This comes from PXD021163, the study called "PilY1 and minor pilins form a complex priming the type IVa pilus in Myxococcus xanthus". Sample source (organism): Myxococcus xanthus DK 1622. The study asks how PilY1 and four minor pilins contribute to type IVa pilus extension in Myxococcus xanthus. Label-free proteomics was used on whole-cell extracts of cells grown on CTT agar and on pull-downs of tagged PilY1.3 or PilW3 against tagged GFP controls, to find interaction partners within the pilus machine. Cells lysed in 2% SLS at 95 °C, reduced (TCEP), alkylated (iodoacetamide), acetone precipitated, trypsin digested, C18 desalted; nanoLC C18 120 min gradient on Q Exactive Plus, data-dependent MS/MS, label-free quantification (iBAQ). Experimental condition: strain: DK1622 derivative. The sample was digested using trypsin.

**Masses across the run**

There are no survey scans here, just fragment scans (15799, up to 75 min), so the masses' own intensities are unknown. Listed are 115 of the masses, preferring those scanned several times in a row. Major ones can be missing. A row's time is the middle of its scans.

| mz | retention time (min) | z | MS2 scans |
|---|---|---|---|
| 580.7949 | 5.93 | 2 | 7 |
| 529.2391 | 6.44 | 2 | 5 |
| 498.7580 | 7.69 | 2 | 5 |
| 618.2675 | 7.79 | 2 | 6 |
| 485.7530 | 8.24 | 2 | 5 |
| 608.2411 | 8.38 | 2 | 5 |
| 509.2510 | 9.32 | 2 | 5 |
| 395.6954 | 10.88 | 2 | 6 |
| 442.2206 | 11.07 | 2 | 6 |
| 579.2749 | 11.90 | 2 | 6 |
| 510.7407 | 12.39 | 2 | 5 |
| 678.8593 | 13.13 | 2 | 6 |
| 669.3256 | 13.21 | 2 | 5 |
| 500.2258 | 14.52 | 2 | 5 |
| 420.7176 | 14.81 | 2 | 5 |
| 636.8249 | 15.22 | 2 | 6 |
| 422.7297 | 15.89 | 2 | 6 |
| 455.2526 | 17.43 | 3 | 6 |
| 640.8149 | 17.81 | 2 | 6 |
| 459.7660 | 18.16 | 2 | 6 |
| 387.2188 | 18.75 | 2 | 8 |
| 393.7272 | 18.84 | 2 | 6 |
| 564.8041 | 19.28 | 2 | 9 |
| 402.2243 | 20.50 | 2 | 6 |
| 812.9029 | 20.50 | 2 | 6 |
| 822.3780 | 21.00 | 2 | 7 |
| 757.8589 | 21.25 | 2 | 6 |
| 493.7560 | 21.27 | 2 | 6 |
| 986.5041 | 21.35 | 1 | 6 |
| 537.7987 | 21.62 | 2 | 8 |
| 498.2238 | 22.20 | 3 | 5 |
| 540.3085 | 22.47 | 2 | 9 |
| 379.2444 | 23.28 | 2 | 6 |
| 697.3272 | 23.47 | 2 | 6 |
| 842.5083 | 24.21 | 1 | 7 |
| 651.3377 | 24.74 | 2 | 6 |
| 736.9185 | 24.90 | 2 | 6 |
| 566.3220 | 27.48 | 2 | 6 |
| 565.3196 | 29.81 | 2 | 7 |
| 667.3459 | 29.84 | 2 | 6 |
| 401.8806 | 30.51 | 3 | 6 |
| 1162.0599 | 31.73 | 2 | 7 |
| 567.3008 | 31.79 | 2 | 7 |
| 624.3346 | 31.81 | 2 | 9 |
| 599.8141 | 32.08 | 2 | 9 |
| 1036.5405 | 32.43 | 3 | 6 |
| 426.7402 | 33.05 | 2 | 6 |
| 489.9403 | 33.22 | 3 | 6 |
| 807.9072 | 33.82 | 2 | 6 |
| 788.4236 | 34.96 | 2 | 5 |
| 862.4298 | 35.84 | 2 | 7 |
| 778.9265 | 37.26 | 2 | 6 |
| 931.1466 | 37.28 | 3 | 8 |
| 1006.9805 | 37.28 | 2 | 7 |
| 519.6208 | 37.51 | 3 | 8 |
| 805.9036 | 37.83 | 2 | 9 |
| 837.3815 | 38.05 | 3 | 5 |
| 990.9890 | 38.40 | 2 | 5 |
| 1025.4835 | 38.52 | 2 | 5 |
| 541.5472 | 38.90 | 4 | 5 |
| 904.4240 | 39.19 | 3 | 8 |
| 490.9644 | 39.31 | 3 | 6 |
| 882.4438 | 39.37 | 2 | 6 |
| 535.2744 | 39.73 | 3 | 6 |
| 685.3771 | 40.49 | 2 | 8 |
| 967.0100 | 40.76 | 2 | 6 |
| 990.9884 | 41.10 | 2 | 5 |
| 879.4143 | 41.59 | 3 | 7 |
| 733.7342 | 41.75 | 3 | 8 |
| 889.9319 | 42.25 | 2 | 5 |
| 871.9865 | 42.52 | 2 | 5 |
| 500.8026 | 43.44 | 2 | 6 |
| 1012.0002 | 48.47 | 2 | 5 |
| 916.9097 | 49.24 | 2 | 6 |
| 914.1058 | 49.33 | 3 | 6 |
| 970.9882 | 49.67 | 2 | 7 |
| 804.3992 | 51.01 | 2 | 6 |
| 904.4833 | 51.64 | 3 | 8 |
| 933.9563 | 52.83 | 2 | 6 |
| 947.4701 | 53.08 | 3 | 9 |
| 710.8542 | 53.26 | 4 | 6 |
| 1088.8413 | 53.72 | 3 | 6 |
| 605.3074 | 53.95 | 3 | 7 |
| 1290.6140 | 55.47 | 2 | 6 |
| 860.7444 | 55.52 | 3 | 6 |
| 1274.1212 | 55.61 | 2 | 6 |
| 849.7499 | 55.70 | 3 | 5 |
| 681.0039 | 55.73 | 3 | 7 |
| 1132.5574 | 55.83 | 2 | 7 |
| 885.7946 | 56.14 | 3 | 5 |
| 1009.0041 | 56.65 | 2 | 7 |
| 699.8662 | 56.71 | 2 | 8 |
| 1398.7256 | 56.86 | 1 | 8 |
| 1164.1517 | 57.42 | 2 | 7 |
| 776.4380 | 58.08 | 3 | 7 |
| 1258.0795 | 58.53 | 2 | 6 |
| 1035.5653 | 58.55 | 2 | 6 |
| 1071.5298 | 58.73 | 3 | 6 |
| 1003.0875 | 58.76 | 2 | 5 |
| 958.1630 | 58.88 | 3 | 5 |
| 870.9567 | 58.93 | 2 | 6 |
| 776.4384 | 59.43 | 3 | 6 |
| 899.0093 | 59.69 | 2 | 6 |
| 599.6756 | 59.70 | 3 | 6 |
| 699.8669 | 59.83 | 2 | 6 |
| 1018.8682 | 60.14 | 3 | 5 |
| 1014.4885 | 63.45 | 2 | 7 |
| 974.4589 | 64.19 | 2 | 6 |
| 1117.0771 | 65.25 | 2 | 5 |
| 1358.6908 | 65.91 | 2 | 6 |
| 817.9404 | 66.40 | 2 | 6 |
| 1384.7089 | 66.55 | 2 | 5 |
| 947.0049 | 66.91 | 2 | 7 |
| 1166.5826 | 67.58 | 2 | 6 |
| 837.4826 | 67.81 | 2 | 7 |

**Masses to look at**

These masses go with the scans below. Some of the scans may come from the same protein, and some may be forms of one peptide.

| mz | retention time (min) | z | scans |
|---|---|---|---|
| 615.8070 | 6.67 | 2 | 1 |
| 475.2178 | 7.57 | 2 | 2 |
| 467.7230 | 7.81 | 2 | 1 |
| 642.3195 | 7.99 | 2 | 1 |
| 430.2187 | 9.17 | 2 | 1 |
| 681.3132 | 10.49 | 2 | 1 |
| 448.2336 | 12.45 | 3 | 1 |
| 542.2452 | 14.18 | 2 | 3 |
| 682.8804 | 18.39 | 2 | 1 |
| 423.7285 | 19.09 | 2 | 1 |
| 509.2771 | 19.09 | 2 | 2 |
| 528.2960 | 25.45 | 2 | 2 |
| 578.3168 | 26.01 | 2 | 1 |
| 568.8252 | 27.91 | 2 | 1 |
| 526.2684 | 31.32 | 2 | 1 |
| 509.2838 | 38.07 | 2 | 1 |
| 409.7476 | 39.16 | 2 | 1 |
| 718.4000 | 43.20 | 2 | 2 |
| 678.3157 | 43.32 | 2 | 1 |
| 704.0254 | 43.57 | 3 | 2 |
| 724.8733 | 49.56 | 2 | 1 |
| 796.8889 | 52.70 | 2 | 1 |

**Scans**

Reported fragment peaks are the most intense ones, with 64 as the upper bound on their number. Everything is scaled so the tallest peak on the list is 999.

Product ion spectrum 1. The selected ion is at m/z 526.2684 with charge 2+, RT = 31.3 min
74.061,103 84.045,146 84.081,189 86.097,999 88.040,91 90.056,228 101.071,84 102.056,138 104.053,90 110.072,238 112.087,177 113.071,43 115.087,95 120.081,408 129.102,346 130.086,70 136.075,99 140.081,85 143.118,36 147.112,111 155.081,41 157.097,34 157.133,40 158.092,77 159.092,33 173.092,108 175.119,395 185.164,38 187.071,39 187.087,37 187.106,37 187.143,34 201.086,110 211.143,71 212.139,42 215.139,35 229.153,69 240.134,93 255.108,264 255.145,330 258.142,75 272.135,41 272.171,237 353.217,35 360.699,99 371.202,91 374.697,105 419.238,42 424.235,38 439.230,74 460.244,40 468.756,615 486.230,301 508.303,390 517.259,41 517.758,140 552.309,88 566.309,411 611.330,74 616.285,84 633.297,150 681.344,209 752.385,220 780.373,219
Annotation: y1 (175.119), y2 (272.171), y3 (419.238), y4 (566.309), y5 (681.344), y7²⁺ (468.756), b2 (272.135), b3 (371.202), b4 (486.230), b5 (633.297), b6 (780.373), y1-NH3 (158.092), y2-NH3 (255.145), y7-NH3²⁺ (460.244), b2-NH3 (255.108), a1 (88.040), prec-H2O²⁺ (517.259), prec-NH3²⁺ (517.758), Imm-R-NH3 (112.087), Imm-F (120.081)
Candidate: DRVDFFPR (0.99)
From: Organic solvent tolerance protein (MXAN_2708, Q1D8U8)

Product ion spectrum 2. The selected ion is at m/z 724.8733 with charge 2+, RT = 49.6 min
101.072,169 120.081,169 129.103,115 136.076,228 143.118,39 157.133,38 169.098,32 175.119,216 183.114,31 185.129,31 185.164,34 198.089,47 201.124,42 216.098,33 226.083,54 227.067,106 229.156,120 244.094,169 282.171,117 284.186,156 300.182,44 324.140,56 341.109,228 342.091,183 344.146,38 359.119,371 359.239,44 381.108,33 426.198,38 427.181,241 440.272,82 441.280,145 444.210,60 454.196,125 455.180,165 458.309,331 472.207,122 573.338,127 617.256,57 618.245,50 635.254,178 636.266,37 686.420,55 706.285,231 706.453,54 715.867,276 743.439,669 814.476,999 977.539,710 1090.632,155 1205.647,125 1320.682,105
Annotation: y1 (175.119), y3 (359.239), y4 (458.309), y5 (573.338), y6 (686.420), y7 (743.439), y8 (814.476), y9 (977.539), y10 (1090.632), y11 (1205.647), y12 (1320.682), b2 (244.094), b3 (359.119), b4 (472.207), y4-NH3 (441.280), b2-H2O (226.083), b2-NH3 (227.067), b3-H2O (341.109), b3-NH3 (342.091), b4-H2O (454.196), b4-NH3 (455.180), b5-H2O (617.256), b5-NH3 (618.245), a1 (101.072), a2 (216.098), a4 (444.210), prec-H2O²⁺ (715.867), int(AL-CO) (157.133), int(AL) (185.129), int(DDL) (344.146), Imm-Y (136.076)
Candidate: QDDLYAGLDVALR (0.99)
From: Organic solvent tolerance protein (MXAN_2708, Q1D8U8)

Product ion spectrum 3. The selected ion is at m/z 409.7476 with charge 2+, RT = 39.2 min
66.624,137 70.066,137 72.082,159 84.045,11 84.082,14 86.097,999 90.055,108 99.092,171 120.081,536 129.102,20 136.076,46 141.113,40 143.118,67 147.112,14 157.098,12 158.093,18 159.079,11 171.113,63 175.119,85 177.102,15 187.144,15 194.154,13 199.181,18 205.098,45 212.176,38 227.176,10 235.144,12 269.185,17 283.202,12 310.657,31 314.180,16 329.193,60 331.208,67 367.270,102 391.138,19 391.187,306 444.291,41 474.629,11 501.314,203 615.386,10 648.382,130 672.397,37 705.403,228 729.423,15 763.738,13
Annotation: y1 (175.119), y3 (331.208), y4 (444.291), y5 (501.314), y6 (648.382), y7 (705.403), b2 (171.113), y1-NH3 (158.093), y3-NH3 (314.180), a2 (143.118), int(GV-CO) (129.102), int(GV) (157.098), int(GF-CO) (177.102), int(GF) (205.098), Imm-V (72.082), Imm-L/I (86.097), Imm-F (120.081)
Candidate: LGFGLGVR (0.99)
From: Organic solvent tolerance protein (MXAN_2708, Q1D8U8)

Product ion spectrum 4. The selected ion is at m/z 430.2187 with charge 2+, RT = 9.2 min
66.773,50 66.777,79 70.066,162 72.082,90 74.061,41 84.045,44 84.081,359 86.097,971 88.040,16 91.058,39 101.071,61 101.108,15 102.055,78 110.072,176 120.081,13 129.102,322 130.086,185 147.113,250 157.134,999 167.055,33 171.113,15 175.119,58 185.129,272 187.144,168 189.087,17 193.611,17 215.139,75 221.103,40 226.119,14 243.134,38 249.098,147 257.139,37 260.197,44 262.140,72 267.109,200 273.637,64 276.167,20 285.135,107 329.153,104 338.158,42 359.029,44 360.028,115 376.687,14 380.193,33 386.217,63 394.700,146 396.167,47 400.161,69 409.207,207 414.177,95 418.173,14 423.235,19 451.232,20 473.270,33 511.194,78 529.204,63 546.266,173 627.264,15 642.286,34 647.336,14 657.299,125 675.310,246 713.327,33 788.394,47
Annotation: y1 (147.113), y2 (262.140), y3 (409.207), y4 (546.266), y4²⁺ (273.637), y5 (675.310), y5²⁺ (338.158), y6 (788.394), y6²⁺ (394.700), b2 (185.129), b4 (451.232), b4²⁺ (226.119), b6 (713.327), y1-H2O (129.102), y1-NH3 (130.086), y5-H2O (657.299), y5-H2O²⁺ (329.153), a2 (157.134), a4 (423.235), int(LE-CO) (215.139), int(LE) (243.134), int(EH-H2O) (249.098), int(HF-CO) (257.139), int(EH) (267.109), int(HF) (285.135), int(LEH) (380.193), int(EHF-H2O) (396.167), int(HFD) (400.161), int(EHF) (414.177), int(EHFD) (529.204), Imm-E-H2O (84.045), Imm-K-NH3 (84.081), Imm-L/I (86.097), Imm-D (88.040), Imm-K (101.108), Imm-E (102.055), Imm-H (110.072), Imm-F (120.081)
Candidate: ALEHFDK (0.99)
From: PEGA domain-containing protein (MXAN_5743, Q1D0E3)

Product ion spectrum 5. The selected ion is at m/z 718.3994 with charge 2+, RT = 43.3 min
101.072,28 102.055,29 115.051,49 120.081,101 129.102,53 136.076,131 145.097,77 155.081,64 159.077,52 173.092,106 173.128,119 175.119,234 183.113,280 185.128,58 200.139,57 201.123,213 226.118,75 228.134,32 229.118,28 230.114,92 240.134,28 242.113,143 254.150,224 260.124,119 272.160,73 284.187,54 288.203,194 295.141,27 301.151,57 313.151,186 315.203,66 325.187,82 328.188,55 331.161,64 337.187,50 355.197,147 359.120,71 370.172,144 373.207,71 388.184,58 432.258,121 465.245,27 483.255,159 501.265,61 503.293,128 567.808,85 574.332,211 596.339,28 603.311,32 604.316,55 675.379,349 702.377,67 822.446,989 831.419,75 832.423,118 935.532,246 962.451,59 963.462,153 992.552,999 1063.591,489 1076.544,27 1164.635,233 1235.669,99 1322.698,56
Annotation: y1 (175.119), y4 (432.258), y5 (503.293), y6 (574.332), y7 (675.379), y8 (822.446), y9 (935.532), y10 (992.552), y11 (1063.591), y12 (1164.635), y13 (1235.669), y14 (1322.698), b2 (201.123), b3 (272.160), b4 (373.207), b6 (501.265), b2-H2O (183.113), b3-H2O (254.150), b4-H2O (355.197), b6-H2O (483.255), b7-H2O (596.339), a2 (173.128), int(AT-CO) (145.097), int(AT-H2O) (155.081), int(SA) (159.077), int(AT) (173.092), int(TAG) (230.114), int(SAT-H2O) (242.113), int(SAT) (260.124), int(ATAG) (301.151), int(SATA) (331.161), Imm-F (120.081)
Candidate: LSATAGIFTAAGTVR (0.99)
From: Organic solvent tolerance protein (MXAN_2708, Q1D8U8)

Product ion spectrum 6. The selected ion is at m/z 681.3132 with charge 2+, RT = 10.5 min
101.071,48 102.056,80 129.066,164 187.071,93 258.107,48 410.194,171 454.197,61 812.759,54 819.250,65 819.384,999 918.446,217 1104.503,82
Annotation: y7 (819.384), y7²⁺ (410.194), y8 (918.446), y10 (1104.503), b2 (129.066), b3 (258.107), a2 (101.071), int(EG) (187.071), Imm-E (102.056)
Candidate: GAEGEVPTETESR (0.90)
From: Uncharacterized protein (MXAN_0103, Q1DG37)

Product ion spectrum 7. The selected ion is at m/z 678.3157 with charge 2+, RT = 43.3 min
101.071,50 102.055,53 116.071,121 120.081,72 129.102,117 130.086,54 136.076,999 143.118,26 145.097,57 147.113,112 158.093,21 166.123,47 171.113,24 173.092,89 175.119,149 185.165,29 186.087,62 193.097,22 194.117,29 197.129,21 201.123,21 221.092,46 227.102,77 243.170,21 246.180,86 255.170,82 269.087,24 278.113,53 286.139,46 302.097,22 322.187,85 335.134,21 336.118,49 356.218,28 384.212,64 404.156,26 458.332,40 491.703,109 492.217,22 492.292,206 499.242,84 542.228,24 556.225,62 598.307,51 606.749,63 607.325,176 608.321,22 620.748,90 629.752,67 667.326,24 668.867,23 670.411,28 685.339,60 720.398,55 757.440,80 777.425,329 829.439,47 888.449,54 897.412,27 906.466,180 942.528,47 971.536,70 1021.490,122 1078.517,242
Annotation: y1 (175.119), y2 (322.187), y4 (492.292), y5 (607.325), y6 (720.398), y7 (777.425), y8 (906.466), y9 (1021.490), y10 (1078.517), b3 (278.113), b4 (335.134), y1-NH3 (158.093), y8-H2O (888.449), int(GI-CO) (143.118), int(GI) (171.113), int(GY-CO) (193.097), int(GY) (221.092), int(GID) (286.139), int(GDE) (302.097), int(YGD) (336.118), Imm-E (102.055), Imm-F (120.081), Imm-Y (136.076)
Candidate: GGYGDEGIDGIFR (0.99)
From: Organic solvent tolerance protein (MXAN_2708, Q1D8U8)

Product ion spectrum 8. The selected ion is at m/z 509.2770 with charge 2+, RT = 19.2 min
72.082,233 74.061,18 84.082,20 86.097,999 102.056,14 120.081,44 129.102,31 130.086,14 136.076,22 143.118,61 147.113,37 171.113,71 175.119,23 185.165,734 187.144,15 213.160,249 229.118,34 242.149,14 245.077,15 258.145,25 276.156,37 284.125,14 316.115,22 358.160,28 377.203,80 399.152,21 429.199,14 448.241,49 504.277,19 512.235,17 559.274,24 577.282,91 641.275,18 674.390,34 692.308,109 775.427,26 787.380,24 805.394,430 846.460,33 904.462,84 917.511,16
Annotation: y1 (147.113), y2 (276.156), y3 (377.203), y4 (448.241), y5 (577.282), y6 (692.308), y7 (805.394), y8 (904.462), b2 (213.160), y1-H2O (129.102), y1-NH3 (130.086), y2-H2O (258.145), y5-H2O (559.274), y7-H2O (787.380), a2 (185.165), int(LD) (229.118), int(DE) (245.077), int(DEA) (316.115), int(LDE) (358.160), int(LDEA) (429.199), Imm-V (72.082), Imm-T (74.061), Imm-K-NH3 (84.082), Imm-L/I (86.097), Imm-E (102.056)
Candidate: IVLDEATEK (0.99)
From: Protein QmcA (MXAN_3984, Q1D5A9)

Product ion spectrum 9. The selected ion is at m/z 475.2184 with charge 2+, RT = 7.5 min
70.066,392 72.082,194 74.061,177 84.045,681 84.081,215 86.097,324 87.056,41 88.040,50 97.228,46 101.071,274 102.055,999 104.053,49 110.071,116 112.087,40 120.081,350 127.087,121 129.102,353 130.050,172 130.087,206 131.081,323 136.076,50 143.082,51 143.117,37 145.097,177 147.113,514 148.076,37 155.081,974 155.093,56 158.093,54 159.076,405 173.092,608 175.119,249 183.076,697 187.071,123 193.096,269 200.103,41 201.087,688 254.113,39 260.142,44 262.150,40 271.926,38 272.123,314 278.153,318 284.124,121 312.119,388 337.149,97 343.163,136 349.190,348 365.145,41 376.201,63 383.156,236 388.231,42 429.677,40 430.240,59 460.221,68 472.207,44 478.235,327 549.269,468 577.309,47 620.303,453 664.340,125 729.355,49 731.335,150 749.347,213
Annotation: y1 (147.113), y2 (278.153), y3 (349.190), y4 (478.235), y5 (549.269), y6 (620.303), y7 (749.347), b2 (201.087), b5 (472.207), y1-H2O (129.102), y1-NH3 (130.087), y2-H2O (260.142), y4-H2O (460.221), y7-H2O (731.335), b2-H2O (183.076), b3-H2O (312.119), b4-H2O (383.156), a1 (102.055), a2 (173.092), int(AA) (143.082), int(AEA-H2O) (254.113), int(AEA) (272.123), int(AEAA) (343.163), Imm-E-H2O (84.045), Imm-K-NH3 (84.081), Imm-M (104.053)
Candidate: EAEAAEAMK (0.99)
From: PEGA domain-containing protein (MXAN_5743, Q1D0E3)

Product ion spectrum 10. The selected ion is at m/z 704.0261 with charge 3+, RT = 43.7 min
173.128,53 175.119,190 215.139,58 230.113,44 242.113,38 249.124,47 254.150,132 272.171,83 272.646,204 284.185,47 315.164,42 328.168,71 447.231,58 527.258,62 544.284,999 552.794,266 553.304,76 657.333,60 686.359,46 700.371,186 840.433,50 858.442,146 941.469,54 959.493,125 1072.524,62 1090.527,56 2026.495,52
Annotation: y1 (175.119), y4 (447.231), y5 (544.284), y5²⁺ (272.646), y7 (700.371), y9 (858.442), y10 (959.493), y11 (1090.527), y5-NH3 (527.258), y9-H2O (840.433), y11-H2O (1072.524), b3-H2O (254.150), int(TI) (215.139), int(TQ) (230.113), int(TF) (249.124), int(GTGV) (315.164)
Candidate: GTITTQGTFLMTGTGVPSANR (0.90)
From: Uncharacterized protein (MXAN_4094, Q1D501)

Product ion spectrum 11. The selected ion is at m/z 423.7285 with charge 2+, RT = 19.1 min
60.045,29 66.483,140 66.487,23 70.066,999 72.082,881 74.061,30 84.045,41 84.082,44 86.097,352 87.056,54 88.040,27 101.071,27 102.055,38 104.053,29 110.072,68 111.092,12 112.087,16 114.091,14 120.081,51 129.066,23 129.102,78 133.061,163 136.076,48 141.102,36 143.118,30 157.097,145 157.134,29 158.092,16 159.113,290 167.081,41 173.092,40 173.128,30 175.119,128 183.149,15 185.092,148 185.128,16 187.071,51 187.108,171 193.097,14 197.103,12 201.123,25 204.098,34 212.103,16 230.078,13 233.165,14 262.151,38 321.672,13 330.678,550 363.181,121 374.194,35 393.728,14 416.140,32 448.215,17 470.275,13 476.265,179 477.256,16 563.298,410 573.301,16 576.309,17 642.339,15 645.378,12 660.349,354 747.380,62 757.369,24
Annotation: y1 (175.119), y3 (363.181), y4 (476.265), y5 (563.298), y6 (660.349), y6²⁺ (330.678), y7 (747.380), y7²⁺ (374.194), b2 (187.108), y1-NH3 (158.092), y6-H2O (642.339), y6-H2O²⁺ (321.672), a2 (159.113), int(SP-CO) (157.097), int(SP-H2O) (167.081), int(SL-CO) (173.128), int(SP) (185.092), int(SL) (201.123), Imm-S (60.045), Imm-P (70.066), Imm-V (72.082), Imm-L/I (86.097), Imm-M (104.053), Imm-R-NH3 (112.087)
Candidate: VSPSLGMR (0.99)
From: Organic solvent tolerance protein (MXAN_2708, Q1D8U8)

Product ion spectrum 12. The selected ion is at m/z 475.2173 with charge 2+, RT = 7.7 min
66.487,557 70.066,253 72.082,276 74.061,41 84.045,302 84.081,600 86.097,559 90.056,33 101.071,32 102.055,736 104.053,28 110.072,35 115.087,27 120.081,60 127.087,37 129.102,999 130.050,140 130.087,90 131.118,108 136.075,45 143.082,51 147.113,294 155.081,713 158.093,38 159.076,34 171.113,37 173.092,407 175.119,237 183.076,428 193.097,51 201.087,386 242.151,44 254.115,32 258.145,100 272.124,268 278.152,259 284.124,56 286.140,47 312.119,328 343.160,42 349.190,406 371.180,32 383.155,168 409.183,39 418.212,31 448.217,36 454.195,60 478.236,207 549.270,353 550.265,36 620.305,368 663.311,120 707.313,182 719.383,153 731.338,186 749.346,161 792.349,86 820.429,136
The same precursor as scan 9 and at about the same time. The peaks in common include scan 9's b2, y1, y2, y3, y4, y5, y6 and y7.
Annotation: y1 (147.113), y2 (278.152), y3 (349.190), y4 (478.236), y5 (549.270), y6 (620.305), y7 (749.346), b2 (201.087), y1-H2O (129.102), y1-NH3 (130.087), y7-H2O (731.338), b2-H2O (183.076), b3-H2O (312.119), b4-H2O (383.155), b5-H2O (454.195), a1 (102.055), a2 (173.092), int(AA-CO) (115.087), int(AA) (143.082), int(AEA-H2O) (254.115), int(AEA) (272.124), int(AEAA) (343.160), Imm-E-H2O (84.045), Imm-K-NH3 (84.081), Imm-M (104.053)
Candidate: EAEAAEAMK (0.99)
From: PEGA domain-containing protein (MXAN_5743, Q1D0E3)

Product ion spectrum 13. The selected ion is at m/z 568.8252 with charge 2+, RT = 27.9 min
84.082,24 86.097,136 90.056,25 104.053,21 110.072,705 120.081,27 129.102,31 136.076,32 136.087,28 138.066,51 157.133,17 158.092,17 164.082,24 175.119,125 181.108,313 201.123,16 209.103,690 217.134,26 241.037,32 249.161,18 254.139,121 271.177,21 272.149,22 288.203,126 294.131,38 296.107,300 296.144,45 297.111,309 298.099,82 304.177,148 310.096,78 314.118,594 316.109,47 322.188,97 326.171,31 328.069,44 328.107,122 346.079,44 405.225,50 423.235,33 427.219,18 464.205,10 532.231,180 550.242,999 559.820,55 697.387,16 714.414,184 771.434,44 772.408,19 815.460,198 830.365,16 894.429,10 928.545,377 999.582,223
Annotation: y1 (175.119), y2 (288.203), y6 (714.414), y7 (815.460), y8 (928.545), y9 (999.582), b2 (209.103), b3 (322.188), b4 (423.235), y1-NH3 (158.092), y2-NH3 (271.177), y6-NH3 (697.387), b3-H2O (304.177), b4-H2O (405.225), a2 (181.108), prec-H2O²⁺ (559.820), int(SL) (201.123), int(PSLE) (427.219), Imm-L/I (86.097), Imm-H (110.072)
Candidate: HAITPSLELR (0.99)
From: Organic solvent tolerance protein (MXAN_2708, Q1D8U8)

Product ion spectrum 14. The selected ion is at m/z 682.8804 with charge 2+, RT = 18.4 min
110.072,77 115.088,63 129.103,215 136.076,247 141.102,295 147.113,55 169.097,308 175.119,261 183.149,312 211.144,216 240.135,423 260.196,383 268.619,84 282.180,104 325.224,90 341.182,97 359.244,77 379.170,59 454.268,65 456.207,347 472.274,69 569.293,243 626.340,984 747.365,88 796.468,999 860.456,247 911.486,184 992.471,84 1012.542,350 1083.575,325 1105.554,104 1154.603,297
Annotation: y1 (147.113), y2 (260.196), y4 (472.274), y7 (796.468), y8 (911.486), y9 (1012.542), y10 (1083.575), y11 (1154.603), y12²⁺ (626.340), b2 (211.144), b3 (282.180), b5 (454.268), b6 (569.293), b11 (1105.554), y1-H2O (129.103), a2 (183.149), int(PA-CO) (141.102), int(PA) (169.097), int(PAA) (240.135), int(PAAT) (341.182), int(PAATD) (456.207)
Candidate: IPAATDPARPDLK (0.99)
From: Organic solvent tolerance protein (MXAN_2708, Q1D8U8)

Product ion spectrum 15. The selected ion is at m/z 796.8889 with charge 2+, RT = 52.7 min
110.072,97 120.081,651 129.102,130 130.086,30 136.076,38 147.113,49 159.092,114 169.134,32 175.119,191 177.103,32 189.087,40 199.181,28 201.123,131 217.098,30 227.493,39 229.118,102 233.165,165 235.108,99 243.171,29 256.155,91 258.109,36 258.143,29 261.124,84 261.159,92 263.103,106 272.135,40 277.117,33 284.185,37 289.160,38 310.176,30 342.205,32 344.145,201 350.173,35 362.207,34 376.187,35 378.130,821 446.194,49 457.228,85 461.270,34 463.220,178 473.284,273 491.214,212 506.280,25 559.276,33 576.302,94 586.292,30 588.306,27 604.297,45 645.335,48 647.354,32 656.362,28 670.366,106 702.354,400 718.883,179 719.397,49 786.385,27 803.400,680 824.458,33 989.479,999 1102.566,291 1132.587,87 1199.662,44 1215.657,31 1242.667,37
Annotation: y1 (175.119), y2 (289.160), y4 (473.284), y5 (588.306), y6 (645.335), y7 (702.354), y8 (803.400), y9 (989.479), y10 (1102.566), y11 (1215.657), b2 (263.103), b3 (378.130), b4 (491.214), b5 (604.297), y2-NH3 (272.135), b5-H2O (586.292), a2 (235.108), a4 (463.220), a5 (576.302), int(DL-CO) (201.123), int(DL) (229.118), int(DLL) (342.205), int(DDL) (344.145), int(DDLL) (457.228), Imm-F (120.081), Imm-W (159.092)
Candidate: FDDLLWTGGDALNR (0.99)
From: Organic solvent tolerance protein (MXAN_2708, Q1D8U8)

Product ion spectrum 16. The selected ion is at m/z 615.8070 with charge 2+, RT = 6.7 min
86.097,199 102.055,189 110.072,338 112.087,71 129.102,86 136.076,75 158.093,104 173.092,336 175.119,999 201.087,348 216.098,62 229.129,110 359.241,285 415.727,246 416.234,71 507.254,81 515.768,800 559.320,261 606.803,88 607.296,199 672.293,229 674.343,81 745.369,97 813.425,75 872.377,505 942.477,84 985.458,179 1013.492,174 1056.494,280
Annotation: y1 (175.119), y3 (359.241), y5 (559.320), y6 (674.343), y7²⁺ (415.727), y9²⁺ (515.768), b2 (201.087), b6 (672.293), b8 (872.377), b9 (985.458), b10 (1056.494), y1-NH3 (158.093), y2-NH3 (229.129), y7-NH3 (813.425), y9-NH3 (1013.492), y9-NH3²⁺ (507.254), a2 (173.092), prec-H2O²⁺ (606.803), prec-NH3²⁺ (607.296), Imm-L/I (86.097), Imm-E (102.055), Imm-R-NH3 (112.087)
Candidate: AEAERDAEIAR (0.99)
From: Protein QmcA (MXAN_3984, Q1D5A9)

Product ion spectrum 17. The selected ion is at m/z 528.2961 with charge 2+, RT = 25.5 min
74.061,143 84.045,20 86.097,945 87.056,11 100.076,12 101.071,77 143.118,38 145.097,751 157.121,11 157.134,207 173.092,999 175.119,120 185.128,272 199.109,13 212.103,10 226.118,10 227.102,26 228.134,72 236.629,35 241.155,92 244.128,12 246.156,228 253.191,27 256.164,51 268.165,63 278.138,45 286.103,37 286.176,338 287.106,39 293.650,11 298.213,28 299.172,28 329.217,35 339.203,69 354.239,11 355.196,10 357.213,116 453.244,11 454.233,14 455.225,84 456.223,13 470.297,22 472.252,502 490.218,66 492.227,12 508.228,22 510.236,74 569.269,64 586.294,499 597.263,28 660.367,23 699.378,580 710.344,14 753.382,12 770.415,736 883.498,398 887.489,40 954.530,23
Annotation: y1 (175.119), y2 (246.156), y4 (472.252), y5 (586.294), y5²⁺ (293.650), y6 (699.378), y7 (770.415), y8 (883.498), y9 (954.530), b2 (173.092), b3 (286.176), b4 (357.213), b5 (470.297), y4-NH3 (455.225), y5-NH3 (569.269), y7-NH3 (753.382), b3-H2O (268.165), b4-H2O (339.203), a1 (74.061), a2 (145.097), a4 (329.217), int(AL-CO) (157.134), int(AL) (185.128), int(PE-CO) (199.109), int(NP) (212.103), int(PE) (227.102), int(LN) (228.134), int(ALA) (256.164), int(LAL) (298.213), int(ALN) (299.172), Imm-E-H2O (84.045), Imm-L/I (86.097), Imm-N (87.056)
Candidate: TALALNPEAR (0.99)
From: PEGA domain-containing protein (MXAN_5743, Q1D0E3)

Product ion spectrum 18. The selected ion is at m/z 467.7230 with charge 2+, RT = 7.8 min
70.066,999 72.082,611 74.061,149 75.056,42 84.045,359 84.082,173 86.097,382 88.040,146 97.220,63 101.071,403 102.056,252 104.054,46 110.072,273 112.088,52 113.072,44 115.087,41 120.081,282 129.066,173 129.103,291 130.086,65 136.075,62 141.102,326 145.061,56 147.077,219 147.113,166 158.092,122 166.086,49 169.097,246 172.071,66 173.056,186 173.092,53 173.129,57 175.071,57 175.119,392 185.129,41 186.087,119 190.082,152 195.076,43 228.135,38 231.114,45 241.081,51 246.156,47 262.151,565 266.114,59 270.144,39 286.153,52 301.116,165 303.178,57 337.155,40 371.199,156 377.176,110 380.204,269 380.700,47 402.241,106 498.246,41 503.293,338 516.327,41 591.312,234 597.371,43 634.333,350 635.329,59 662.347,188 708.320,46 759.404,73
Annotation: y1 (175.119), y2 (303.178), y3 (402.241), y4 (503.293), y5 (634.333), b2 (173.056), b3 (301.116), y1-NH3 (158.092), y2-NH3 (286.153), a1 (88.040), a2 (145.061), Imm-V (72.082), Imm-T (74.061), Imm-Q-NH3 (84.045), Imm-Q (101.071), Imm-M (104.054), Imm-R-NH3 (112.088)
Candidate: DGQMTVQR (0.99)
From: Large ribosomal subunit protein uL6 (rplF, Q1D760)

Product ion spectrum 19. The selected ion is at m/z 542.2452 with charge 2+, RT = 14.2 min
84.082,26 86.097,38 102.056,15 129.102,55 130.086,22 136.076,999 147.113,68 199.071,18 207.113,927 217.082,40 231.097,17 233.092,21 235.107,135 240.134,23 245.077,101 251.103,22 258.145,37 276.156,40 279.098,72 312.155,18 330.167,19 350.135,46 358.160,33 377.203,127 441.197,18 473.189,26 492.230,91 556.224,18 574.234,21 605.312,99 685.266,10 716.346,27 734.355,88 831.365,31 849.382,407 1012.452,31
Annotation: y1 (147.113), y2 (276.156), y3 (377.203), y4 (492.230), y5 (605.312), y6 (734.355), y7 (849.382), y8 (1012.452), b2 (235.107), b3 (350.135), y1-H2O (129.102), y1-NH3 (130.086), y2-H2O (258.145), y6-H2O (716.346), y7-H2O (831.365), a2 (207.113), int(DT-H2O) (199.071), int(DT) (217.082), int(TE) (231.097), int(DE) (245.077), int(YD-CO) (251.103), int(YD) (279.098), int(LDT-H2O) (312.155), int(LDT) (330.167), int(DEL) (358.160), int(DELD) (473.189), Imm-K-NH3 (84.082), Imm-L/I (86.097), Imm-E (102.056), Imm-Y (136.076)
Candidate: AYDELDTEK (0.99)
From: PEGA domain-containing protein (MXAN_5743, Q1D0E3)

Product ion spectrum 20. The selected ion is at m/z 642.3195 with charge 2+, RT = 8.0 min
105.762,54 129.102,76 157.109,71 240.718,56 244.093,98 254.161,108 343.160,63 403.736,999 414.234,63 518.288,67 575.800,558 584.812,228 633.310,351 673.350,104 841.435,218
Annotation: b2 (254.161), b7²⁺ (403.736), b9²⁺ (518.288), b10²⁺ (575.800), prec-H2O²⁺ (633.310), int(QD) (244.093)
Candidate: RPRPALDTQDD (0.90)
From: Protein QmcA (MXAN_3984, Q1D5A9)

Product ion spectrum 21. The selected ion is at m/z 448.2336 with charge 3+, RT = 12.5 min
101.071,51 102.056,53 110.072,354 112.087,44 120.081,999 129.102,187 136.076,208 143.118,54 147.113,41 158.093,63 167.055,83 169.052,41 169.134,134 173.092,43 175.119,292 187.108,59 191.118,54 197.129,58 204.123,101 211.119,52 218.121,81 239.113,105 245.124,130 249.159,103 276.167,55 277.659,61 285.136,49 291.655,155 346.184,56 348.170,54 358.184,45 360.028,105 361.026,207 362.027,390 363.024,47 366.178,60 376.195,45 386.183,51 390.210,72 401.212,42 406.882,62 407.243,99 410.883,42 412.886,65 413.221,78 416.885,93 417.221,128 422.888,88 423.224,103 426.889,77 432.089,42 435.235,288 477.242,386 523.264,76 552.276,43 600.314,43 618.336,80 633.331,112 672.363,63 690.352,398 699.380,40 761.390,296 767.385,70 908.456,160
Annotation: y1 (175.119), y2 (276.167), y3 (390.210), y4 (477.242), y6 (633.331), y7 (690.352), y8 (761.390), y9 (908.456), y10²⁺ (523.264), b2 (197.129), b4 (435.235), b4²⁺ (218.121), b5²⁺ (291.655), b8 (767.385), y1-NH3 (158.093), b4-H2O (417.221), a2 (169.134), a4 (407.243), int(VS) (187.108), int(TH-CO) (211.119), int(TH) (239.113), int(HF) (285.136), int(THF) (386.183), Imm-H (110.072), Imm-R-NH3 (112.087), Imm-F (120.081)
Candidate: PVTHFAGGVSNTR (0.99)
From: PEGA domain-containing protein (MXAN_5743, Q1D0E3)

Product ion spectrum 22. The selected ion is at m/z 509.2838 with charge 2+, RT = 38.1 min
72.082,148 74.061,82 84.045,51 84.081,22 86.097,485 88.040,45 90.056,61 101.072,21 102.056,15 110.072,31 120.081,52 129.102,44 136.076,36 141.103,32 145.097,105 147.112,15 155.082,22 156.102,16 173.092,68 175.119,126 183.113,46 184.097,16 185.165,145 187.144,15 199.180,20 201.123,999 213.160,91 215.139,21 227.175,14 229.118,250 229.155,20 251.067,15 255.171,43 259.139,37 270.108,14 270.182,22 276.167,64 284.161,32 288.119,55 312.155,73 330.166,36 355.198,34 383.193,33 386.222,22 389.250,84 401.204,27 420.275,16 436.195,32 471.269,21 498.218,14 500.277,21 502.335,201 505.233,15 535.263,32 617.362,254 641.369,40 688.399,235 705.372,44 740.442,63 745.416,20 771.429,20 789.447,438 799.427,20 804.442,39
Annotation: y1 (175.119), y2 (276.167), y3 (389.250), y4 (502.335), y5 (617.362), y6 (688.399), y7 (789.447), b2 (229.118), b3 (330.166), b4 (401.204), y2-NH3 (259.139), y7-H2O (771.429), y7-H2O²⁺ (386.222), b3-H2O (312.155), b4-H2O (383.193), b5-H2O (498.218), a1 (88.040), a2 (201.123), prec-H2O²⁺ (500.277), int(TA-CO) (145.097), int(TA-H2O) (155.082), int(TA) (173.092), int(LT-CO) (187.144), int(LI-CO) (199.180), int(LT) (215.139), int(LI) (227.175), int(TAD-H2O) (270.108), int(TAD) (288.119), Imm-T (74.061), Imm-L/I (86.097)
Candidate: DLTADLITR (0.99)
From: Organic solvent tolerance protein (MXAN_2708, Q1D8U8)

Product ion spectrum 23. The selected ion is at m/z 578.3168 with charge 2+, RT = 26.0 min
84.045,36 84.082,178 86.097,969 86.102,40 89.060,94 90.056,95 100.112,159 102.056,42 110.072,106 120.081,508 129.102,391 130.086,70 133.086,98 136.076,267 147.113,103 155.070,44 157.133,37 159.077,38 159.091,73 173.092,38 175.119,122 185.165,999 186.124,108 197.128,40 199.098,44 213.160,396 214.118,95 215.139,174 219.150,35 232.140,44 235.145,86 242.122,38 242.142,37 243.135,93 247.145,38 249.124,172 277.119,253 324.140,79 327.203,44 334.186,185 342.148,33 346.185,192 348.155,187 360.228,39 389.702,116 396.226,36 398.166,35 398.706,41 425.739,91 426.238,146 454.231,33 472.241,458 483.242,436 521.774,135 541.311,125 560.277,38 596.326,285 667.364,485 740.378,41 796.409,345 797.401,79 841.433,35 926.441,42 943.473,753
Annotation: y1 (175.119), y2 (232.140), y3 (346.185), y4 (483.242), y5 (596.326), y6 (667.364), y6²⁺ (334.186), y7 (796.409), y7²⁺ (398.706), y8 (943.473), y8²⁺ (472.241), y9²⁺ (521.774), b2 (213.160), b3 (360.228), y7-H2O²⁺ (389.702), y8-NH3 (926.441), a2 (185.165), int(VF-CO) (219.150), int(VF) (247.145), int(FE-CO) (249.124), int(FE) (277.119), int(FEA) (348.155), Imm-E-H2O (84.045), Imm-L/I (86.097), Imm-E (102.056), Imm-H (110.072), Imm-F (120.081)
Candidate: LVFEAIHNGR (0.99)
From: Protein QmcA (MXAN_3984, Q1D5A9)

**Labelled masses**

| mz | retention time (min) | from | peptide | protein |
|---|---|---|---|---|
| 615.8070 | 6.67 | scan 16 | AEAERDAEIAR | Protein QmcA (Q1D5A9) |
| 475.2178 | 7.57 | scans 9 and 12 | EAEAAEAMK | PEGA domain-containing protein (Q1D0E3) |
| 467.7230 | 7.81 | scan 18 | DGQMTVQR | rplF |
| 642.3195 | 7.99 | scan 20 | RPRPALDTQDD | Protein QmcA (Q1D5A9) |
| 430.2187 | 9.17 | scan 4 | ALEHFDK | PEGA domain-containing protein (Q1D0E3) |
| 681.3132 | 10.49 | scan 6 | GAEGEVPTETESR | Uncharacterized protein (Q1DG37) |
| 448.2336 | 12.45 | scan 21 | PVTHFAGGVSNTR | PEGA domain-containing protein (Q1D0E3) |
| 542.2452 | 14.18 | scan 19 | AYDELDTEK | PEGA domain-containing protein (Q1D0E3) |
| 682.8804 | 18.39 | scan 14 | IPAATDPARPDLK | Organic solvent tolerance protein (Q1D8U8) |
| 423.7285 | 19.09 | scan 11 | VSPSLGMR | Organic solvent tolerance protein (Q1D8U8) |
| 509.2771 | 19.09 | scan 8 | IVLDEATEK | Protein QmcA (Q1D5A9) |
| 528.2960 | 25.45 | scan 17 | TALALNPEAR | PEGA domain-containing protein (Q1D0E3) |
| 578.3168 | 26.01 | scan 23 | LVFEAIHNGR | Protein QmcA (Q1D5A9) |
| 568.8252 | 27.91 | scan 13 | HAITPSLELR | Organic solvent tolerance protein (Q1D8U8) |
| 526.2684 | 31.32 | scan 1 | DRVDFFPR | Organic solvent tolerance protein (Q1D8U8) |
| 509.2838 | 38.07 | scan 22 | DLTADLITR | Organic solvent tolerance protein (Q1D8U8) |
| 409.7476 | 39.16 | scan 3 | LGFGLGVR | Organic solvent tolerance protein (Q1D8U8) |
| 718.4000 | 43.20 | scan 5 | LSATAGIFTAAGTVR | Organic solvent tolerance protein (Q1D8U8) |
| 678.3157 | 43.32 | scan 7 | GGYGDEGIDGIFR | Organic solvent tolerance protein (Q1D8U8) |
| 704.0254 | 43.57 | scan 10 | GTITTQGTFLMTGTGVPSANR | Uncharacterized protein (Q1D501) |
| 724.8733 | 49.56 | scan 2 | QDDLYAGLDVALR | Organic solvent tolerance protein (Q1D8U8) |
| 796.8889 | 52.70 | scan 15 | FDDLLWTGGDALNR | Organic solvent tolerance protein (Q1D8U8) |

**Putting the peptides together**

- Scans 1, 2, 3, 5, 7, 11, 13, 14, 15 and 22: 10 peptides of Organic solvent tolerance protein (MXAN_2708, Q1D8U8). These scans cover residues 375-383, 398-410, 425-437, 477-489, 524-531, 544-551, 592-601, 699-713, 742-755 and 802-809 of its 878 residues.
- Scans 4, 9, 12, 17, 19 and 21: 5 peptides of PEGA domain-containing protein (MXAN_5743, Q1D0E3). These scans cover residues 108-116, 121-136, 179-188 and 381-393 of its 608 residues.
- Scans 8, 16, 20 and 23: 4 peptides of Protein QmcA (MXAN_3984, Q1D5A9). These scans cover residues 156-164, 226-236, 257-266 and 358-368 of its 368 residues.